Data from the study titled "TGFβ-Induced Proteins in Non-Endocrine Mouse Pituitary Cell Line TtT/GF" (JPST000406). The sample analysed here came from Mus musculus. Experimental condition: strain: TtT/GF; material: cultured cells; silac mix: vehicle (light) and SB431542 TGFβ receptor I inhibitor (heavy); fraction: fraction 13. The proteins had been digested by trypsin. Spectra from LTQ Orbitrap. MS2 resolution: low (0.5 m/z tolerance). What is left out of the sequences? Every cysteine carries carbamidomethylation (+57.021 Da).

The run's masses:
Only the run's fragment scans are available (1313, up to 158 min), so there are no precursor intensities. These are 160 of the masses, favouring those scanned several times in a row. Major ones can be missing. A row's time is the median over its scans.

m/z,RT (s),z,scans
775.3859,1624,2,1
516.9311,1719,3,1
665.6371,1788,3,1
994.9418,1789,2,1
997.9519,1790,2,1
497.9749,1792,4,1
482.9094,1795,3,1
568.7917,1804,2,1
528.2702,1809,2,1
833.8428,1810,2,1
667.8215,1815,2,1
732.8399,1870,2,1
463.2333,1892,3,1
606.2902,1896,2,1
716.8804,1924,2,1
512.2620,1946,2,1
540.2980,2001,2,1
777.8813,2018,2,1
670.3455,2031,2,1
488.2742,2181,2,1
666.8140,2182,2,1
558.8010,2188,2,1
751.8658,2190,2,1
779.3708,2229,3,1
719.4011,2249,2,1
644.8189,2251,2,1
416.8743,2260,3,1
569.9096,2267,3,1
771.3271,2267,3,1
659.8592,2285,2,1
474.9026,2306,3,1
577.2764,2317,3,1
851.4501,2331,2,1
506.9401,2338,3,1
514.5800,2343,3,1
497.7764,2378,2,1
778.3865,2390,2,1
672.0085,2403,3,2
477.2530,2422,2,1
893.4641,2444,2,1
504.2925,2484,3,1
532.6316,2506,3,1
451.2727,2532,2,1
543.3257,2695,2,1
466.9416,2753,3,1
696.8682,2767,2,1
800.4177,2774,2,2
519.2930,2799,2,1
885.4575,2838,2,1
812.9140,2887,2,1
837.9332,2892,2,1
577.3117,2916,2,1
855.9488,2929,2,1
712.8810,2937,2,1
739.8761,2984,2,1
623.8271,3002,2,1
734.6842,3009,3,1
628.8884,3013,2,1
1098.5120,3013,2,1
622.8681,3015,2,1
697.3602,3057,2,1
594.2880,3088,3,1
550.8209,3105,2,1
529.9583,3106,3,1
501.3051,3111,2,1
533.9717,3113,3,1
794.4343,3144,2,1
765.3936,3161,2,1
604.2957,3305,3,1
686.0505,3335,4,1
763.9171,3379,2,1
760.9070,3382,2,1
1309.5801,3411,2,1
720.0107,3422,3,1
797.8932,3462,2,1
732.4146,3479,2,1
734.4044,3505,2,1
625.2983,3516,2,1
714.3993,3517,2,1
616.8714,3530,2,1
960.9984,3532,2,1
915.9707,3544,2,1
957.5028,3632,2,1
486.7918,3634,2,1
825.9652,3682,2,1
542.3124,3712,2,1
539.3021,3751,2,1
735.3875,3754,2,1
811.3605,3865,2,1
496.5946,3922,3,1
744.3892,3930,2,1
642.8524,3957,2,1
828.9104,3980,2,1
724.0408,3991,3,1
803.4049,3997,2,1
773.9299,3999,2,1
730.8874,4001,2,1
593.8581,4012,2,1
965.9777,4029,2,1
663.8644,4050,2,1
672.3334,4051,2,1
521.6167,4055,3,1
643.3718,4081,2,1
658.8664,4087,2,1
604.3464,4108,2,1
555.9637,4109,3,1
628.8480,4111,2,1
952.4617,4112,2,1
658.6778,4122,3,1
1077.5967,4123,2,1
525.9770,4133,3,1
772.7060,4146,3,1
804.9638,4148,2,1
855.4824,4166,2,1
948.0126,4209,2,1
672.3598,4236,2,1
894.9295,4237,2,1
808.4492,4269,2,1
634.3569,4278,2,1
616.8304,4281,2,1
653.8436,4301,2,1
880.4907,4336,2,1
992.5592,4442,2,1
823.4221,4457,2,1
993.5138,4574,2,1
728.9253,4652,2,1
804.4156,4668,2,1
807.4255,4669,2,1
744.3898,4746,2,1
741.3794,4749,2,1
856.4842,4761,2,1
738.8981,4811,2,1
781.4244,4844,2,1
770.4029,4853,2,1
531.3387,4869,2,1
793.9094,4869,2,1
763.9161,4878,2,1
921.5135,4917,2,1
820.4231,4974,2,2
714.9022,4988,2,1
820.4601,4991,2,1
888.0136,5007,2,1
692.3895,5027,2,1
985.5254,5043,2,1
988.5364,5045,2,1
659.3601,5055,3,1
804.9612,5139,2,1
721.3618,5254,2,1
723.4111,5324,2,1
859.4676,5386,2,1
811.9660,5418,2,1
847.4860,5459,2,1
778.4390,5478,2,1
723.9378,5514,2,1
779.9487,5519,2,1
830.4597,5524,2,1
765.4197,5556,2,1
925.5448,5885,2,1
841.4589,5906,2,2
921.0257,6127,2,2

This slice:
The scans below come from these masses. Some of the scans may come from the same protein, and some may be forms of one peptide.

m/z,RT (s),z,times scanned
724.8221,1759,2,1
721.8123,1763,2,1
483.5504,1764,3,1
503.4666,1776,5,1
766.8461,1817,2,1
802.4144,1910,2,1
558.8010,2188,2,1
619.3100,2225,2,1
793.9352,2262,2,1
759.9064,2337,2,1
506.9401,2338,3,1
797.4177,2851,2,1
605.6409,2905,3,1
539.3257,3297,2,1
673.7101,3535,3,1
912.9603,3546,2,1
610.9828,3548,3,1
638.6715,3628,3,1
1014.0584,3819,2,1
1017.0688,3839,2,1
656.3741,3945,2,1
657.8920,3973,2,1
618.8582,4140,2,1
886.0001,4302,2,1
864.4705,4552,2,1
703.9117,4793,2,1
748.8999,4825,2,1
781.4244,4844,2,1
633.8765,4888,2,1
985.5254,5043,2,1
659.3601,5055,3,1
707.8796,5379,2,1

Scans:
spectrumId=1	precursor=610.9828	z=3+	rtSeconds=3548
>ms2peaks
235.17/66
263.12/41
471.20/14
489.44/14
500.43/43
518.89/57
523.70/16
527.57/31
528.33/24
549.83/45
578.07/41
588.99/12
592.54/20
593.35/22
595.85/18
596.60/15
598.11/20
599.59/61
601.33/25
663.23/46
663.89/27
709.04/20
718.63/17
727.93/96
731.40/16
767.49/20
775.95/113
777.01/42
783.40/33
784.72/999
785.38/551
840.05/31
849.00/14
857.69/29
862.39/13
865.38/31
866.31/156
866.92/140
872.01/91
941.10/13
Fragment annotation: 784.72 is y13(2+), 866.31 is y14(2+), 775.95 is b13(2+) or y13-H2O(2+), 727.93 is y12(2+), 235.17 is a2, 549.83 is y9(2+), 500.43 is y8(2+), 263.12 is b2, 578.07 is y14(3+), 840.05 is b14(2+), 601.33 is y5-NH3, 862.39 is y7
Sequences that fit:
  VYNENLVHMIEHAQK[Label:13C(6)]	99%

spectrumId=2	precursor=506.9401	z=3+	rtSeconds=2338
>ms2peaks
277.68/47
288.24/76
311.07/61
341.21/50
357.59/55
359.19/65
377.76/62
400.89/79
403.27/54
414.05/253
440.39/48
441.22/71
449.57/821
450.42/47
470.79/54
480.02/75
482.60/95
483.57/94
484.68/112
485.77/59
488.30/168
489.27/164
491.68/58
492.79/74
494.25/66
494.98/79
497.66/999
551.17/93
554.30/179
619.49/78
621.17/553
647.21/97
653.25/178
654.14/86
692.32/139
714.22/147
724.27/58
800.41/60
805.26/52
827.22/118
Fragment annotation: 449.57 is b8(2+), 621.17 is y6, 414.05 is b7(2+), 714.22 is b6, 692.32 is y7, 827.22 is b7, 484.68 is y9(2+), 551.17 is b5, 311.07 is y6(2+), 357.59 is b6(2+), 403.27 is y8(2+)
Sequences that fit:
  HGNEIYIAPSGVQK[Label:13C(6)]	80%

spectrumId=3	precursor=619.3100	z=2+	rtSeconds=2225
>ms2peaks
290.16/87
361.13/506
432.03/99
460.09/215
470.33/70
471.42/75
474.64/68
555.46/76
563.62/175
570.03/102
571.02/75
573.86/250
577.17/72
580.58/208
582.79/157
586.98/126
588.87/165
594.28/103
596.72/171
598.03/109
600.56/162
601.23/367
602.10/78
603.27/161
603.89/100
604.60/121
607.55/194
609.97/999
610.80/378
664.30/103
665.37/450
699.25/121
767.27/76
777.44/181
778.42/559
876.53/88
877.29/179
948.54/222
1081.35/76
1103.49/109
Fragment annotation: 609.97 is p-H2O(2+), 778.42 is y7, 361.13 is b3, 665.37 is y6, 948.54 is y9, 460.09 is b4, 290.16 is b2, 767.27 is b7, 471.42 is y4, 474.64 is y9(2+)
Sequences that fit:
  CEAVIGHFNGK[Label:13C(6)]	99%

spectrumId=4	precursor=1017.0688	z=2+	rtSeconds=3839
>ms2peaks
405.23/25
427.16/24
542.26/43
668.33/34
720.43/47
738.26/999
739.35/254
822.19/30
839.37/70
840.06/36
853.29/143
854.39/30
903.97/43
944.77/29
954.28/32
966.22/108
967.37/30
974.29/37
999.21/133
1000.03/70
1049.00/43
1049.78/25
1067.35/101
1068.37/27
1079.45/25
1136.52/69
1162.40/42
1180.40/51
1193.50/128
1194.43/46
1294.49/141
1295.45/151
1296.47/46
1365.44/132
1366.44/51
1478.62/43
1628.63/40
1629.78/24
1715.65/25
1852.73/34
Fragment annotation: 738.26 is y6, 1295.45 is b13, 853.29 is y7, 1294.49 is y12, 1365.44 is y13, 1193.50 is y11, 966.22 is y8, 1067.35 is b11, 839.37 is y16(2+), 1136.52 is y10, 1366.44 is y13+i, 1180.40 is b12, 1296.47 is b13+i, 1194.43 is y11+i, 542.26 is y4, 903.97 is y17(2+), 1478.62 is y14, 1162.40 is b12-H2O, 1628.63 is b16, 1852.73 is b18, 668.33 is b6, 954.28 is b10, 854.39 is y7+i, 822.19 is b8-H2O, 967.37 is y8+i, 1068.37 is b11+i, 1079.45 is y9, 405.23 is y3, 1715.65 is b17, 427.16 is b4, 1629.78 is b16+i
Sequences that fit:
  LLEAQIATGGIIDPVHSHR[Label:13C(6)]	99%

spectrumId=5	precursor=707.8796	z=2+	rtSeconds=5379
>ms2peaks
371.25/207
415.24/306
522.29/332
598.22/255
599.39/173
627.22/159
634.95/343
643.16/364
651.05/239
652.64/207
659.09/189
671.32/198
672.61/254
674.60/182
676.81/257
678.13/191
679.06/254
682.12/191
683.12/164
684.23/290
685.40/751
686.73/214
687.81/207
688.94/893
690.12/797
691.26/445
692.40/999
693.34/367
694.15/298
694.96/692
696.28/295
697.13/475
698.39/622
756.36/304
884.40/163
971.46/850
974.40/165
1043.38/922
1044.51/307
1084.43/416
Fragment annotation: 971.46 is y8, 1084.43 is y9, 643.16 is y5, 415.24 is y3, 756.36 is y6, 672.61 is y12(2+), 659.09 is b7, 884.40 is y7
Sequences that fit:
  AAGMLSQLDLFSR[Label:13C(6)]	99%

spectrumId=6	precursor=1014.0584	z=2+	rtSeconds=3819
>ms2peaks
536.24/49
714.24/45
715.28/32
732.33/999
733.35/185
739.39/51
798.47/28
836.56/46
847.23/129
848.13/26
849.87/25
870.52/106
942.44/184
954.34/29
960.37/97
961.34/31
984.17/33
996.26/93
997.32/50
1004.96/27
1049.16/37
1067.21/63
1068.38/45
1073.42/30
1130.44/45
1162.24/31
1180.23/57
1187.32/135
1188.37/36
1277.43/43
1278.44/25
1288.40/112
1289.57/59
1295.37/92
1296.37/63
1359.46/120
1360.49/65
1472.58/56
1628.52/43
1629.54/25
Compared with scan 4, this peptide measures about 6.02 Da lighter. Recurring here: scan 4's b10, b11, b13 and b16. Shifted by that mass: scan 4's y4 to 536.24, y6 to 732.33, y7 to 847.23, y8 to 960.37, y9 to 1073.42.
Fragment annotation: 732.33 is y6, 733.35 is y6+i, 942.44 is y8-H2O, 1187.32 is y11, 847.23 is y7, 1359.46 is y13, 1288.40 is y12, 960.37 is y8, 1295.37 is b13, 1360.49 is y13+i, 1296.37 is b13+i, 1067.21 is b11, 1289.57 is y12+i, 1472.58 is y14, 739.39 is b7, 536.24 is y4, 1130.44 is y10, 1068.38 is b11+i, 714.24 is y6-H2O, 1628.52 is b16, 1277.43 is b13-H2O, 1188.37 is y11+i, 961.34 is y8+i, 1073.42 is y9, 954.34 is b10, 1004.96 is p-H2O(2+), 848.13 is y7+i, 1629.54 is b16+i
Sequences that fit:
  LLEAQIATGGIIDPVHSHR	99%

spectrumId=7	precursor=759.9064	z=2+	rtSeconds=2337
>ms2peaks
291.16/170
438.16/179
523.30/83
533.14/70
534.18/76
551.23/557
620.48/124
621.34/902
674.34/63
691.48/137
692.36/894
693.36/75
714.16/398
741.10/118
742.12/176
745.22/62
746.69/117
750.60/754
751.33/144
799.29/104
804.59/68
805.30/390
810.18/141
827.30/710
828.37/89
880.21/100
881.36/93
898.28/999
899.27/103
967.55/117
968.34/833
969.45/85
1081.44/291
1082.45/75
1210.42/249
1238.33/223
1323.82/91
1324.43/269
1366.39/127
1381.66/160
Fragment annotation: 898.28 is b8, 621.34 is y6, 692.36 is y7, 968.34 is y9, 750.60 is p-H2O(2+), 827.30 is b7, 551.23 is b5, 714.16 is b6, 805.30 is y8, 1081.44 is y10, 1324.43 is y12, 1210.42 is y11, 1238.33 is b12, 438.16 is b4, 291.16 is b3-H2O, 1381.66 is y13, 810.18 is b7-NH3, 691.48 is y13(2+), 1366.39 is b13, 799.29 is a7, 899.27 is b8+i, 880.21 is b8-H2O, 828.37 is b7+i, 969.45 is y9+i, 523.30 is a5, 534.18 is b5-NH3, 693.36 is y7+i, 533.14 is b5-H2O, 674.34 is y7-H2O
Sequences that fit:
  HGNEIYIAPSGVQK[Label:13C(6)]	99%

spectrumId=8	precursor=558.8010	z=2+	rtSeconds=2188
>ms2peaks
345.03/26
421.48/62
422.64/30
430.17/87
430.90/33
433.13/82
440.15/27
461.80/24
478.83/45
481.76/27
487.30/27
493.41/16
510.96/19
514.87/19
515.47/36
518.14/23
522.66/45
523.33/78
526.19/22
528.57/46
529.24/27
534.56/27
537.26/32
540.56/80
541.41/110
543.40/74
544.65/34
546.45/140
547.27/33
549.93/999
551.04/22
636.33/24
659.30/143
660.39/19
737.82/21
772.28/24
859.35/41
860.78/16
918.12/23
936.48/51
Fragment annotation: 549.93 is p-H2O(2+), 659.30 is y5, 546.45 is y4, 430.17 is y7(2+) or a4, 433.13 is y3, 936.48 is b8, 478.83 is y8(2+), 859.35 is y7, 547.27 is y4+i, 529.24 is y4-NH3, 440.15 is b4-H2O, 345.03 is b3, 772.28 is y6, 660.39 is y5+i
Sequences that fit:
  CPSIILHDR[Label:13C(6)]	99%

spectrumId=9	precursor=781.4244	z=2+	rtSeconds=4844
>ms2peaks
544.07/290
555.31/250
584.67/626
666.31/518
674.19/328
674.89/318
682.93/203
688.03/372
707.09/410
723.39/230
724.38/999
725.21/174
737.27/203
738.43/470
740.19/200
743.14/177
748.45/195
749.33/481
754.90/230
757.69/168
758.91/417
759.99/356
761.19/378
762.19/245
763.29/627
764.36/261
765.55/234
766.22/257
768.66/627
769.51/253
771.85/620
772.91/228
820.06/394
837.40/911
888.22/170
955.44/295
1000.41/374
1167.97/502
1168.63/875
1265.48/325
Fragment annotation: 724.38 is y6, 837.40 is y7, 1168.63 is y10, 584.67 is y10(2+), 666.31 is y11(2+), 1000.41 is y8, 544.07 is b5-H2O
Sequences that fit:
  ETYPAYLPLYVAR[Label:13C(6)]	90%

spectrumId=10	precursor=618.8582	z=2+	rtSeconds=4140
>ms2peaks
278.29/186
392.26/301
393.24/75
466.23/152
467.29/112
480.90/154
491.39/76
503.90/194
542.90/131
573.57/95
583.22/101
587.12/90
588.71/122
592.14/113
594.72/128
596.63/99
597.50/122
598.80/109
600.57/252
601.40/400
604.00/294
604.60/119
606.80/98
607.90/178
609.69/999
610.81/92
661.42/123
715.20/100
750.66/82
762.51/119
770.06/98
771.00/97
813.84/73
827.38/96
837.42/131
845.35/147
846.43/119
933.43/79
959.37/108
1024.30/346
Fragment annotation: 609.69 is p-H2O(2+), 1024.30 is y9, 392.26 is y3, 278.29 is y2, 845.35 is b8, 661.42 is y6, 604.60 is y5, 762.51 is y7, 959.37 is b9, 827.38 is b8-H2O, 491.39 is y4, 393.24 is y3+i
Sequences that fit:
  VLFDTGLVNPR[Label:13C(6)]	99%

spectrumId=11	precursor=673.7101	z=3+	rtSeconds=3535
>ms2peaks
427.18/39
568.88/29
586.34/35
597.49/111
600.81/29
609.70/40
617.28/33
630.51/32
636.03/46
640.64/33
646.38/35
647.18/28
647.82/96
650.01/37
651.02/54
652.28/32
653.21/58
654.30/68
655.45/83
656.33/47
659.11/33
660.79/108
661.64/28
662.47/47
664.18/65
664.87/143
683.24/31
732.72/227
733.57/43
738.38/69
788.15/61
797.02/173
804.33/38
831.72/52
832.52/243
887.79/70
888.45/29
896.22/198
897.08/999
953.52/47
Fragment annotation: 897.08 is y17(2+), 832.52 is y16(2+), 732.72 is y14(2+), 797.02 is y15(2+), 597.49 is y11(2+), 647.82 is y12(2+), 738.38 is y6, 654.30 is b6, 953.52 is y18(2+), 568.88 is y10(2+)
Sequences that fit:
  LLEAQVATGGIIDPVHSHR[Label:13C(6)]	99%

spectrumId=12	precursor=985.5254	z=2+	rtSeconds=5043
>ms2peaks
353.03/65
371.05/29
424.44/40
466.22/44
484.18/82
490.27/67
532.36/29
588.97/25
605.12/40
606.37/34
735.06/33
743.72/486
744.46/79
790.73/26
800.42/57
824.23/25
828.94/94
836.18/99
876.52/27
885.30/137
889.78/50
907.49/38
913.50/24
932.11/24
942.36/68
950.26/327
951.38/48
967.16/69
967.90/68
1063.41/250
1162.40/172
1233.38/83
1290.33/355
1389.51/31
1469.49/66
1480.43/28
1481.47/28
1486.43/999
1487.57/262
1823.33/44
Fragment annotation: 1486.43 is y15, 743.72 is y15(2+), 1290.33 is y13, 950.26 is y9, 1487.57 is y15+i, 1063.41 is y10, 1162.40 is y11, 885.30 is y18(2+), 836.18 is y8, 828.94 is y17(2+), 1233.38 is y12, 484.18 is b5, 490.27 is y5, 1469.49 is y15-NH3, 353.03 is b4-H2O, 800.42 is y16(2+), 951.38 is y9+i, 466.22 is b5-H2O, 605.12 is y6, 907.49 is b10, 1389.51 is y14, 371.05 is b4, 532.36 is y10(2+), 1480.43 is b15, 1481.47 is b15+i, 876.52 is y18-H2O(2+), 932.11 is y9-H2O
Sequences that fit:
  ISLGLPVGAVINCADNTGAK	99%

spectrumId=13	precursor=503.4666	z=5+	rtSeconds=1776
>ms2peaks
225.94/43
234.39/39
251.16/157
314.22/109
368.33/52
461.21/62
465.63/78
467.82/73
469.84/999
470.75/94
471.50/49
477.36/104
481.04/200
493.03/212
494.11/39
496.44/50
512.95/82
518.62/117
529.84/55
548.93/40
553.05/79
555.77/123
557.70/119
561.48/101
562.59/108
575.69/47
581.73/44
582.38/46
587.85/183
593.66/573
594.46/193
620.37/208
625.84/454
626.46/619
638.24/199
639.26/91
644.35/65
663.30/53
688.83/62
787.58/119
Fragment annotation: 626.46 is y17(3+), 593.66 is y16(3+), 620.37 is b5-H2O or y17-H2O(3+), 481.04 is b8(2+) or y13(3+), 638.24 is b5, 587.85 is y11(2+), 251.16 is b2, 557.70 is b14(3+), 787.58 is b13(2+), 561.48 is y15(3+), 639.26 is b5+i, 368.33 is b6(2+)
Sequences that fit:
  LHEEEPPQNMK[Label:13C(6)]PHPGSDK[Label:13C(6)]PLSK[Label:13C(6)]	90%

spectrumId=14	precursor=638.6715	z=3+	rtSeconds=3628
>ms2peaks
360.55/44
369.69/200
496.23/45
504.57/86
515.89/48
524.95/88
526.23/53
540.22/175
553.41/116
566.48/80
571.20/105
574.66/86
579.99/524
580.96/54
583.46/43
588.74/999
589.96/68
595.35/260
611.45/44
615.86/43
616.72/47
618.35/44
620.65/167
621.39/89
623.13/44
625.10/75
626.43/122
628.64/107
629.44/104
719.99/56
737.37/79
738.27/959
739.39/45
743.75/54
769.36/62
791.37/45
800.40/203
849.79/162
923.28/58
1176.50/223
Fragment annotation: 588.74 is b12(2+), 738.27 is y6, 579.99 is b12-H2O(2+), 1176.50 is b12, 800.40 is y15(2+), 369.69 is y6(2+), 540.22 is y4, 849.79 is y16(2+), 553.41 is b11(2+), 628.64 is b13-H2O(2+) or b13-NH3(2+), 524.95 is b10(2+), 923.28 is y9, 743.75 is y14(2+), 526.23 is y10(2+), 515.89 is b10-H2O(2+), 739.39 is y6+i, 623.13 is y5-H2O
Sequences that fit:
  TNVLGHLQQGGAPTPFDR[Label:13C(6)]	99%

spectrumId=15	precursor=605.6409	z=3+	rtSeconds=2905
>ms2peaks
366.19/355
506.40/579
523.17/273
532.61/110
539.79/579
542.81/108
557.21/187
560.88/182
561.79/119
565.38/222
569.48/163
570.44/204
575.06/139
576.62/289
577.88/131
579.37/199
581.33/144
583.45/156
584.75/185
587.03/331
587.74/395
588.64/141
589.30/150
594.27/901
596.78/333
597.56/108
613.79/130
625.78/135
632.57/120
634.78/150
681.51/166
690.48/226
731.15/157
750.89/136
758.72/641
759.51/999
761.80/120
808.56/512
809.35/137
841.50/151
Fragment annotation: 594.27 is y5, 758.72 is y12(2+), 506.40 is y12(3+), 808.56 is y13(2+), 366.19 is y6(2+), 523.17 is y4, 690.48 is y11(2+), 565.38 is b5, 731.15 is y6, 841.50 is b7, 625.78 is y10(2+), 542.81 is b9(2+)
Sequences that fit:
  AQVHEYLGWHADNIR[Label:13C(6)]	99%

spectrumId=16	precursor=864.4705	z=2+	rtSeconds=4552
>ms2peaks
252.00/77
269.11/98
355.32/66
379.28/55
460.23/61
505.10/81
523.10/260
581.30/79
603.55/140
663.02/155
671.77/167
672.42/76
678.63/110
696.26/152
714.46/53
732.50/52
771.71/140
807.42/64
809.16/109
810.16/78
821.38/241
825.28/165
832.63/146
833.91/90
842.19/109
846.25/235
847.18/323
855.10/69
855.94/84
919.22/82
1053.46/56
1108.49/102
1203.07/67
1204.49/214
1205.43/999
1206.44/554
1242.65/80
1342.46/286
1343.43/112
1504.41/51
Fragment annotation: 1205.43 is y11, 1206.44 is y11+i, 1342.46 is y12, 523.10 is b5, 671.77 is y12(2+), 696.26 is y6, 603.55 is y11(2+), 771.71 is y14(2+), 1343.43 is y12+i, 809.16 is y7, 1108.49 is y10, 269.11 is b3-H2O, 919.22 is b9, 505.10 is b5-H2O, 1242.65 is b12, 581.30 is y5-H2O, 855.10 is p-H2O(2+), 807.42 is y15(2+), 460.23 is b9(2+), 1504.41 is b14
Sequences that fit:
  NATVHPGLELPLMMAK[Label:13C(6)]	99%

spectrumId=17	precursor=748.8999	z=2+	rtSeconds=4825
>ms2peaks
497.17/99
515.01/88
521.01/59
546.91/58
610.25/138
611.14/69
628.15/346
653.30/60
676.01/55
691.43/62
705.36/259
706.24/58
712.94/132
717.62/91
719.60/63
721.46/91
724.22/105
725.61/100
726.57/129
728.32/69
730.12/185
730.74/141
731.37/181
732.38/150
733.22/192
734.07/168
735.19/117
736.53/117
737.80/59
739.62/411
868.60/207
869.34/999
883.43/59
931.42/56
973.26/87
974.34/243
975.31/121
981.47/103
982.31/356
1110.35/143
Fragment annotation: 869.34 is y7, 739.62 is p-H2O(2+), 982.31 is y8, 628.15 is b6, 1110.35 is y9, 610.25 is b6-H2O, 497.17 is y4, 515.01 is b5
Sequences that fit:
  GSELQLPFQACLK[Label:13C(6)]	75%

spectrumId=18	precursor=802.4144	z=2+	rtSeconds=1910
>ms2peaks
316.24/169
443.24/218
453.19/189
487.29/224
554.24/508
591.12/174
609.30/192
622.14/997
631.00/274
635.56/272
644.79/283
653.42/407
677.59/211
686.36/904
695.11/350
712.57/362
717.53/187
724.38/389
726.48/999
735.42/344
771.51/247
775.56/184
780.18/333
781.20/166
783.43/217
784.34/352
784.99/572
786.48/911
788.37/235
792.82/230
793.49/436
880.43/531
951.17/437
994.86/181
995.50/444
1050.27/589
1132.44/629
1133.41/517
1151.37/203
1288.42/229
Fragment annotation: 726.48 is b12(2+), 1132.44 is y9, 1050.27 is b9, 880.43 is y7, 1133.41 is y9+i, 554.24 is y4, 995.50 is y8, 951.17 is b8, 793.49 is p-H2O(2+), 653.42 is y5, 724.38 is b6, 644.79 is b11(2+), 631.00 is y10(2+), 1288.42 is b11, 1151.37 is b10, 609.30 is b5, 453.19 is y3, 591.12 is b5-H2O, 316.24 is y2
Sequences that fit:
  TLEQHDNIVTHYK[Label:13C(6)]	99%

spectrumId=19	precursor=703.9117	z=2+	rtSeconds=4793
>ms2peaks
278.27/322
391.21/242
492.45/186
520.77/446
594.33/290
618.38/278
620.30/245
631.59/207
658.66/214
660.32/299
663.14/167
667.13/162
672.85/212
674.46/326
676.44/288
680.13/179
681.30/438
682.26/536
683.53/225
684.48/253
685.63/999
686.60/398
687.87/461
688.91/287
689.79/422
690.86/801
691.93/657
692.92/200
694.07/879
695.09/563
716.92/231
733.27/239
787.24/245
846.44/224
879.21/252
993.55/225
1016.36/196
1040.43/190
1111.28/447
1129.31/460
Fragment annotation: 674.46 is b6, 278.27 is y2, 787.24 is b7, 620.30 is y5, 391.21 is y3, 733.27 is y6, 993.55 is y8, 846.44 is y7, 1016.36 is b9, 492.45 is y4
Sequences that fit:
  GQDIFIIQTIPR[Label:13C(6)]	99%

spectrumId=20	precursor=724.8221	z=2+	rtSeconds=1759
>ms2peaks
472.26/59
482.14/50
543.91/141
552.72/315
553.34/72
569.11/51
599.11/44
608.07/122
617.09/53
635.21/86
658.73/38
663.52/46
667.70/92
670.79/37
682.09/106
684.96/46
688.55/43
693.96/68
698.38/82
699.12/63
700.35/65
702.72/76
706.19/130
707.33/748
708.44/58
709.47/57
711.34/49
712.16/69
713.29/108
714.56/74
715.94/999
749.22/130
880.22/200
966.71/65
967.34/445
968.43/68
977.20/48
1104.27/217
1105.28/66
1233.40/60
Fragment annotation: 715.94 is p-H2O(2+), 967.34 is y7, 552.72 is y8(2+), 1104.27 is y8, 880.22 is y6, 749.22 is y5, 608.07 is y9-H2O(2+), 682.09 is b6-H2O, 667.70 is y10(2+), 635.21 is y4, 968.43 is y7+i, 1105.28 is b9, 1233.40 is y9, 472.26 is y3, 569.11 is b5, 482.14 is b4, 977.20 is b8
Sequences that fit:
  NTEHSMNYQYR[Label:13C(6)]	99%

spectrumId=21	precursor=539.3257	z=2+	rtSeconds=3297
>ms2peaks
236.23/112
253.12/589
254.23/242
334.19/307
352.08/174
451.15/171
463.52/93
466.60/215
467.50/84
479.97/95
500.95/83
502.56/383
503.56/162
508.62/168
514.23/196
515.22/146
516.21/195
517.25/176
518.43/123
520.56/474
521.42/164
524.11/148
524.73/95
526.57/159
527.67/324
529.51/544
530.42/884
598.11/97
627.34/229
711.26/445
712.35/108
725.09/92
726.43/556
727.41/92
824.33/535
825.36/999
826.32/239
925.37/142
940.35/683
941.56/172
Fragment annotation: 825.36 is y7, 530.42 is p-H2O(2+), 940.35 is y8, 253.12 is b2, 726.43 is y6, 824.33 is b7, 711.26 is b6, 334.19 is b3-H2O, 826.32 is y7+i, 627.34 is y5, 352.08 is b3, 451.15 is b4, 925.37 is b8, 712.35 is b6+i, 598.11 is b5, 727.41 is y6+i
Sequences that fit:
  HDVVFLITK[Label:13C(6)]	99%

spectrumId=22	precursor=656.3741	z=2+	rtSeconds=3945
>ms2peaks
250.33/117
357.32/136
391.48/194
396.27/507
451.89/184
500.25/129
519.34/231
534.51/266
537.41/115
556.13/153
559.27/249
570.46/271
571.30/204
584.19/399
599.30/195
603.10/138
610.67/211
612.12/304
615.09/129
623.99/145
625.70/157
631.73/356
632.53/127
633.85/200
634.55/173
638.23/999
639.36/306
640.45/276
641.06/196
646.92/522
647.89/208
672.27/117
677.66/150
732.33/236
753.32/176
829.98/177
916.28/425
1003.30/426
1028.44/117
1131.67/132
Fragment annotation: 646.92 is p-H2O(2+), 396.27 is y4, 1003.30 is b10, 916.28 is b9, 559.27 is y5, 753.32 is b8, 1131.67 is b12, 672.27 is y6, 1028.44 is y10
Sequences that fit:
  AVLGEVALYSGAR[Label:13C(6)]	99%

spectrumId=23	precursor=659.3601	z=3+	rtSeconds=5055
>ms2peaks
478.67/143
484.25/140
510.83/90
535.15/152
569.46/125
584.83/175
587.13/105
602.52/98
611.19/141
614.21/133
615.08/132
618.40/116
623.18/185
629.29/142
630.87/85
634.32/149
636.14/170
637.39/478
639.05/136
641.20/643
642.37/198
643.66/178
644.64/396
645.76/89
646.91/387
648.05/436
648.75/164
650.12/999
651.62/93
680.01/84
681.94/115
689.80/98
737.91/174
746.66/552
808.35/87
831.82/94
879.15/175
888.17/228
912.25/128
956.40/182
Compared with scan 12, the neutral mass is about 6.02 Da heavier. The peaks in common include scan 12's b5. Shifted by that mass, divided by the ion's charge: that scan's y6 to 611.19, y9 to 956.40, y10(2+) to 535.15, y15(2+) to 746.66, y17(2+) to 831.82.
Fragment annotation: 746.66 is y15(2+), 648.05 is b13(2+), 956.40 is y9, 584.83 is y11(2+), 648.75 is y13(2+), 535.15 is y10(2+), 611.19 is y6, 484.25 is b5, 831.82 is y17(2+), 510.83 is b11(2+), 808.35 is b9
Sequences that fit:
  ISLGLPVGAVINCADNTGAK[Label:13C(6)]	99%

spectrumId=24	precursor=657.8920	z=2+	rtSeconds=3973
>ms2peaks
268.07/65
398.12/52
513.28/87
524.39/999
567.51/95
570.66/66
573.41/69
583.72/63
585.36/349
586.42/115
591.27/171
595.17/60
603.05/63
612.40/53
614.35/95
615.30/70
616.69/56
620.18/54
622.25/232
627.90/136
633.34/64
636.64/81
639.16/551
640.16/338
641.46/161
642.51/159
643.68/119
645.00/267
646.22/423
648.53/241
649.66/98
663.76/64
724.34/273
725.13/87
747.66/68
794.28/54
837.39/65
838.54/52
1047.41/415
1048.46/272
Fragment annotation: 524.39 is y10(2+), 1047.41 is y10, 724.34 is y7, 1048.46 is y10+i, 591.27 is b6, 573.41 is b6-H2O, 268.07 is b3, 837.39 is y8
Sequences that fit:
  GPLPLLGQSEAVK[Label:13C(6)]	55%

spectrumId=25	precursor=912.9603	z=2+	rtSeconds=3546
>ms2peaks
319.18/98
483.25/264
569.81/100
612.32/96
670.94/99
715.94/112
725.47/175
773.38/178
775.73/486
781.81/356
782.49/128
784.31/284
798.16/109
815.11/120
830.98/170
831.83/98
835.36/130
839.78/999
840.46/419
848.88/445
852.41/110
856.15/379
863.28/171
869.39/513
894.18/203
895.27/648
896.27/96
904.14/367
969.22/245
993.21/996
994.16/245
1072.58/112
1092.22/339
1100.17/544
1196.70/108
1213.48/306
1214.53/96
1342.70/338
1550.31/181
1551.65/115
Compared with scan 1, the neutral mass is about 6.02 Da lighter. Shared peaks include that scan's b14(2+). Moved by the same mass, divided by the ion's charge: scan 1's y7 to 856.15, y13(2+) to 781.81, y14(2+) to 863.28.
Fragment annotation: 839.78 is b14(2+), 993.21 is y8, 1100.17 is b9, 775.73 is b13(2+), 856.15 is y7, 904.14 is p-H2O(2+), 781.81 is y13(2+), 1092.22 is y9, 1213.48 is b10, 483.25 is y4, 969.22 is b8, 994.16 is y8+i, 1550.31 is b13, 863.28 is y14(2+), 815.11 is b7-NH3, 715.94 is b6-NH3 or y12-H2O(2+), 1214.53 is b10+i, 612.32 is y5
Sequences that fit:
  VYNENLVHMIEHAQK	99%

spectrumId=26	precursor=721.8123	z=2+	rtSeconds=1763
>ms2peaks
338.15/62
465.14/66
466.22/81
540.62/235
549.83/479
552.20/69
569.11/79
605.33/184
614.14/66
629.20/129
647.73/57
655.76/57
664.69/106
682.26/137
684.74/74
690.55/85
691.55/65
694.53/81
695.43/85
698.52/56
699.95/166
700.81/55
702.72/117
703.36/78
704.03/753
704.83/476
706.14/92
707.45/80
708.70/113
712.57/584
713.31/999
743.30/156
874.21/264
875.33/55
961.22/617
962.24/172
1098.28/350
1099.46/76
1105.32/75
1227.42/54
Compared with scan 20, the neutral mass is about 6.02 Da lighter. Recurring here: scan 20's b5 and b9. Shifted by that mass: that scan's y3 to 466.22, y4 to 629.20, y5 to 743.30, y6 to 874.21, y7 to 961.22.
Fragment annotation: 961.22 is y7, 712.57 is p-H2O(2+), 549.83 is y8(2+), 1098.28 is y8, 874.21 is y6, 540.62 is y8-H2O(2+), 605.33 is y9-H2O(2+), 962.24 is y7+i, 699.95 is b6, 743.30 is y5, 682.26 is b6-H2O, 629.20 is y4, 664.69 is y10(2+), 466.22 is y3, 569.11 is b5, 1099.46 is y8+i, 1105.32 is b9, 552.20 is b5-NH3, 465.14 is b4-NH3, 614.14 is y9(2+), 338.15 is y2, 655.76 is y10-H2O(2+), 875.33 is y6+i, 700.81 is b6+i, 1227.42 is y9
Sequences that fit:
  NTEHSMNYQYR	99%

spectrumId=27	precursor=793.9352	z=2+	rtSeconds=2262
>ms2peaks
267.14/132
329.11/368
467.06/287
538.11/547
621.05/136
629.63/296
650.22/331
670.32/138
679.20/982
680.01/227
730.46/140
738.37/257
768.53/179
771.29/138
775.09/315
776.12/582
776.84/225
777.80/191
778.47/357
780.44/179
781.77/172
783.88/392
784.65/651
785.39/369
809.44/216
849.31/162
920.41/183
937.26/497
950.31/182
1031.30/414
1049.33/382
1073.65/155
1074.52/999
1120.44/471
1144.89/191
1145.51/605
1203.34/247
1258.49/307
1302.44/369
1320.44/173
Fragment annotation: 1074.52 is y10, 679.20 is y13(2+), 784.65 is p-H2O(2+), 1145.51 is y11, 538.11 is y5, 937.26 is y9, 1120.44 is b11, 1049.33 is b10, 329.11 is b3, 778.47 is b7, 650.22 is b6, 1258.49 is y12, 629.63 is y12(2+), 467.06 is y4, 738.37 is y7, 1203.34 is b12-H2O, 809.44 is y8, 920.41 is y9-NH3, 950.31 is b9, 1320.44 is b13, 849.31 is b8, 670.32 is y13-H2O(2+), 267.14 is y2
Sequences that fit:
  NDVLAHQATVATVNK[Label:13C(6)]	99%

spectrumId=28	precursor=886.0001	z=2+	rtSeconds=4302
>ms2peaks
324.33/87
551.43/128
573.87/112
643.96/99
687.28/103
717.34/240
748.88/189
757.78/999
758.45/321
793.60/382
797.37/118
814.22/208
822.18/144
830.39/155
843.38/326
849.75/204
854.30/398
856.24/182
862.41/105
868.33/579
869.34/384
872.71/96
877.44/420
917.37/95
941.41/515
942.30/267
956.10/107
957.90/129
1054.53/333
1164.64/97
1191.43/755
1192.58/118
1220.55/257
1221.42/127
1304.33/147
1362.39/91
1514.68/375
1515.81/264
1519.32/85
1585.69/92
Fragment annotation: 757.78 is y14(2+), 1191.43 is y11, 941.41 is y9, 854.30 is y8, 793.60 is y15(2+), 1514.68 is y14, 1054.53 is y10, 942.30 is y9+i, 1515.81 is y14+i, 1220.55 is b12, 717.34 is b7, 748.88 is y14-H2O(2+), 830.39 is b8, 551.43 is y5, 1221.42 is b12+i, 797.37 is y7, 1192.58 is y11+i, 643.96 is y12-H2O(2+), 917.37 is b9, 1585.69 is y15
Sequences that fit:
  NAAPILHLSGMDVTVVK[Label:13C(6)]	99%

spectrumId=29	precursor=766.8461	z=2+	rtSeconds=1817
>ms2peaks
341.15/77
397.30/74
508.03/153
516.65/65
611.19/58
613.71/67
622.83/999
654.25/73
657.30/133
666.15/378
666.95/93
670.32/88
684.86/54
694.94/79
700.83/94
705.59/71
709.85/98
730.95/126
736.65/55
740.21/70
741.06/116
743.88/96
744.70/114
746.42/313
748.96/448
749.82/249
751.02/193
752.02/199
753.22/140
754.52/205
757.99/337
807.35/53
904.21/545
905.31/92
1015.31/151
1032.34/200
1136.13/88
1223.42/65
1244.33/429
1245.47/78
Fragment annotation: 622.83 is y10(2+), 904.21 is y7, 1244.33 is y10, 666.15 is y11(2+), 757.99 is p-H2O(2+), 1032.34 is y8, 1015.31 is y8-NH3, 657.30 is y11-H2O(2+), 709.85 is y12(2+), 700.83 is y12-H2O(2+), 905.31 is y7+i, 1136.13 is b10, 670.32 is y5, 1245.47 is y10+i, 613.71 is y10-H2O(2+), 1223.42 is b11, 516.65 is y8(2+), 611.19 is b6-H2O, 807.35 is y6
Sequences that fit:
  NSSPDQPHCLSYK	99%

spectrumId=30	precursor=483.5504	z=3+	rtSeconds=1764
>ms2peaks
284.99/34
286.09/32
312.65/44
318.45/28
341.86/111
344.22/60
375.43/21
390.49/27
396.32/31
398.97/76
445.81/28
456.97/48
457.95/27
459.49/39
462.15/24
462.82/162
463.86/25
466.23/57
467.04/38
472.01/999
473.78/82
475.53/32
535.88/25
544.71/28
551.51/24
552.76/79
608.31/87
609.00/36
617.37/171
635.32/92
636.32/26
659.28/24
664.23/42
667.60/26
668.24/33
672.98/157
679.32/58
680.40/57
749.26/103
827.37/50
Same neutral mass as scan 20, at another charge and at about the same time. Recurring here: that scan's y3, y4, y5 and y8(2+).
Fragment annotation: 472.01 is y3, 617.37 is y9(2+) or y4-H2O, 341.86 is b6-H2O(2+), 749.26 is y5, 635.32 is y4, 608.31 is y9-H2O(2+), 552.76 is y8(2+), 344.22 is y2, 636.32 is y4+i
Sequences that fit:
  NTEHSMNYQYR[Label:13C(6)]	99%

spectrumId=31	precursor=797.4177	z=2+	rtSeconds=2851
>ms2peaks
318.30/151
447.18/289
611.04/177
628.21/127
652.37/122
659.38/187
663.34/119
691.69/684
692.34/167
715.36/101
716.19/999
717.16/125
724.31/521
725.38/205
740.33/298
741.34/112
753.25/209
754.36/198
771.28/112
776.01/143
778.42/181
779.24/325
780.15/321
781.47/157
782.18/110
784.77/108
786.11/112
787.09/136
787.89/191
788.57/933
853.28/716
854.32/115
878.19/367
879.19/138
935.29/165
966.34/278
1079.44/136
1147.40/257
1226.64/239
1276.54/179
Fragment annotation: 716.19 is y6, 788.57 is p-H2O(2+), 853.28 is y7, 691.69 is y12(2+), 724.31 is b7-NH3, 878.19 is b8, 740.33 is y13(2+), 447.18 is y3, 966.34 is y8, 1147.40 is b11, 1226.64 is y10, 725.38 is b7-NH3+i, 659.38 is y5, 1276.54 is b12, 611.04 is b6-NH3, 935.29 is b9, 318.30 is y2, 879.19 is b8+i, 1079.44 is y9, 628.21 is b6, 717.16 is y6+i, 663.34 is y11(2+), 854.32 is y7+i
Sequences that fit:
  NPGVFLIHGPDEHR[Label:13C(6)]	99%

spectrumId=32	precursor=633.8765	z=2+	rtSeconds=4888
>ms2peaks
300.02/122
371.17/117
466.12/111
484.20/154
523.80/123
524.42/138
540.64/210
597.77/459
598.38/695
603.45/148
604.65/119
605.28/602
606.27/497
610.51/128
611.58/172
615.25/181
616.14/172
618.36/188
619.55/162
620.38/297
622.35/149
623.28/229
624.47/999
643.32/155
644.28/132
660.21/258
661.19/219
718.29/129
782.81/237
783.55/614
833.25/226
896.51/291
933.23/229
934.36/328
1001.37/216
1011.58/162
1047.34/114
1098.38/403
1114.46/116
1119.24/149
Fragment annotation: 624.47 is p-H2O(2+), 598.38 is y10(2+), 783.55 is y6, 1098.38 is y9, 620.38 is y5, 896.51 is y7, 1001.37 is b9, 1011.58 is y8, 484.20 is b5, 603.45 is y5-NH3, 371.17 is b4, 1114.46 is b10, 466.12 is b5-H2O
Sequences that fit:
  APSDLYQIILK[Label:13C(6)]	99%

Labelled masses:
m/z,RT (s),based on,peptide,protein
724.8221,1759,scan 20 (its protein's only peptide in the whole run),NTEHSMNYQYR[Label:13C(6)],Ilf3 (rests on one peptide)
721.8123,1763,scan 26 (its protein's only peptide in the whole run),NTEHSMNYQYR,Ilf3 (rests on one peptide)
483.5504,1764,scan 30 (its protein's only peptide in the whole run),NTEHSMNYQYR[Label:13C(6)],Ilf3 (rests on one peptide)
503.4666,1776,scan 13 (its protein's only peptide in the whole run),LHEEEPPQNMK[Label:13C(6)]PHPGSDK[Label:13C(6)]PLSK[Label:13C(6)],Eif2a (rests on one peptide)
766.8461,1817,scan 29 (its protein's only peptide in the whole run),NSSPDQPHCLSYK,Ston1 (rests on one peptide)
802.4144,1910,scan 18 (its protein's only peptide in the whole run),TLEQHDNIVTHYK[Label:13C(6)],Uso1 (rests on one peptide)
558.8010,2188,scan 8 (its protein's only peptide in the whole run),CPSIILHDR[Label:13C(6)],Pcyox1 (rests on one peptide)
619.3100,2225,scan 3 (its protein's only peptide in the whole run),CEAVIGHFNGK[Label:13C(6)],Rbms1 (rests on one peptide)
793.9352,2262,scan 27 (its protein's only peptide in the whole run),NDVLAHQATVATVNK[Label:13C(6)],Macf1 (rests on one peptide)
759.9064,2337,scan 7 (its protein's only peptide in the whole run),HGNEIYIAPSGVQK[Label:13C(6)],Apip (rests on one peptide)
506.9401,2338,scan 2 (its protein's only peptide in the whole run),HGNEIYIAPSGVQK[Label:13C(6)] (uncertain),"Apip, if the peptide is right (rests on one peptide)"
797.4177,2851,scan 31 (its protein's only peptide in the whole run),NPGVFLIHGPDEHR[Label:13C(6)],Man1a2 (rests on one peptide)
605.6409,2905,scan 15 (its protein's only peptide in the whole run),AQVHEYLGWHADNIR[Label:13C(6)],Gstt2 (rests on one peptide)
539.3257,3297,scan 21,HDVVFLITK[Label:13C(6)],Cltc
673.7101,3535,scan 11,LLEAQVATGGIIDPVHSHR[Label:13C(6)],Plec
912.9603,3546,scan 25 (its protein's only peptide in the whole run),VYNENLVHMIEHAQK,Bcas2 (rests on one peptide)
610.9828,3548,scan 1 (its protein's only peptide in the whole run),VYNENLVHMIEHAQK[Label:13C(6)],Bcas2 (rests on one peptide)
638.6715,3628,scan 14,TNVLGHLQQGGAPTPFDR[Label:13C(6)],Pfkl
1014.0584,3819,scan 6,LLEAQIATGGIIDPVHSHR,Plec (or a close relative)
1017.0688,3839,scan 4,LLEAQIATGGIIDPVHSHR[Label:13C(6)],Plec (or a close relative)
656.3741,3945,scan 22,AVLGEVALYSGAR[Label:13C(6)],Vars1
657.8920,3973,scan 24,GPLPLLGQSEAVK[Label:13C(6)] (uncertain),"Dglucy, if the peptide is right"
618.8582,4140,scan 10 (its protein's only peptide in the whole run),VLFDTGLVNPR[Label:13C(6)],Nid1 (rests on one peptide)
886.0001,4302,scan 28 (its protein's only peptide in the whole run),NAAPILHLSGMDVTVVK[Label:13C(6)],Agk (rests on one peptide)
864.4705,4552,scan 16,NATVHPGLELPLMMAK[Label:13C(6)],Prpsap1
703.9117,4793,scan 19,GQDIFIIQTIPR[Label:13C(6)],Prpsap1
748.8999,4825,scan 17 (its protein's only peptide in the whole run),GSELQLPFQACLK[Label:13C(6)] (uncertain),"Prpf8, if the peptide is right (rests on one peptide)"
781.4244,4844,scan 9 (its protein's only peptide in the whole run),ETYPAYLPLYVAR[Label:13C(6)],Tpp2 (rests on one peptide)
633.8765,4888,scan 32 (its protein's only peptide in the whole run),APSDLYQIILK[Label:13C(6)],Capn1 (rests on one peptide)
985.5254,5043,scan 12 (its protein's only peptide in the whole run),ISLGLPVGAVINCADNTGAK,Rpl23 (rests on one peptide)
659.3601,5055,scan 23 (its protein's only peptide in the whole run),ISLGLPVGAVINCADNTGAK[Label:13C(6)],Rpl23 (rests on one peptide)
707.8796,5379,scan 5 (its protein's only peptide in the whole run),AAGMLSQLDLFSR[Label:13C(6)],Igbp1 (rests on one peptide)

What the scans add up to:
- Scans 4, 6 and 11: 2 peptides of Plectin (Plec, Q9QXS1). These scans cover residues 2949-2967 and 3608-3626 of its 4691 residues. 1 of the peptides could also come from a close relative.
- Scans 16 and 19: 2 peptides of Phosphoribosyl pyrophosphate synthase-associated protein 1 (Prpsap1, Q9D0M1). These scans cover residues 57-68 and 221-236 of its 356 residues.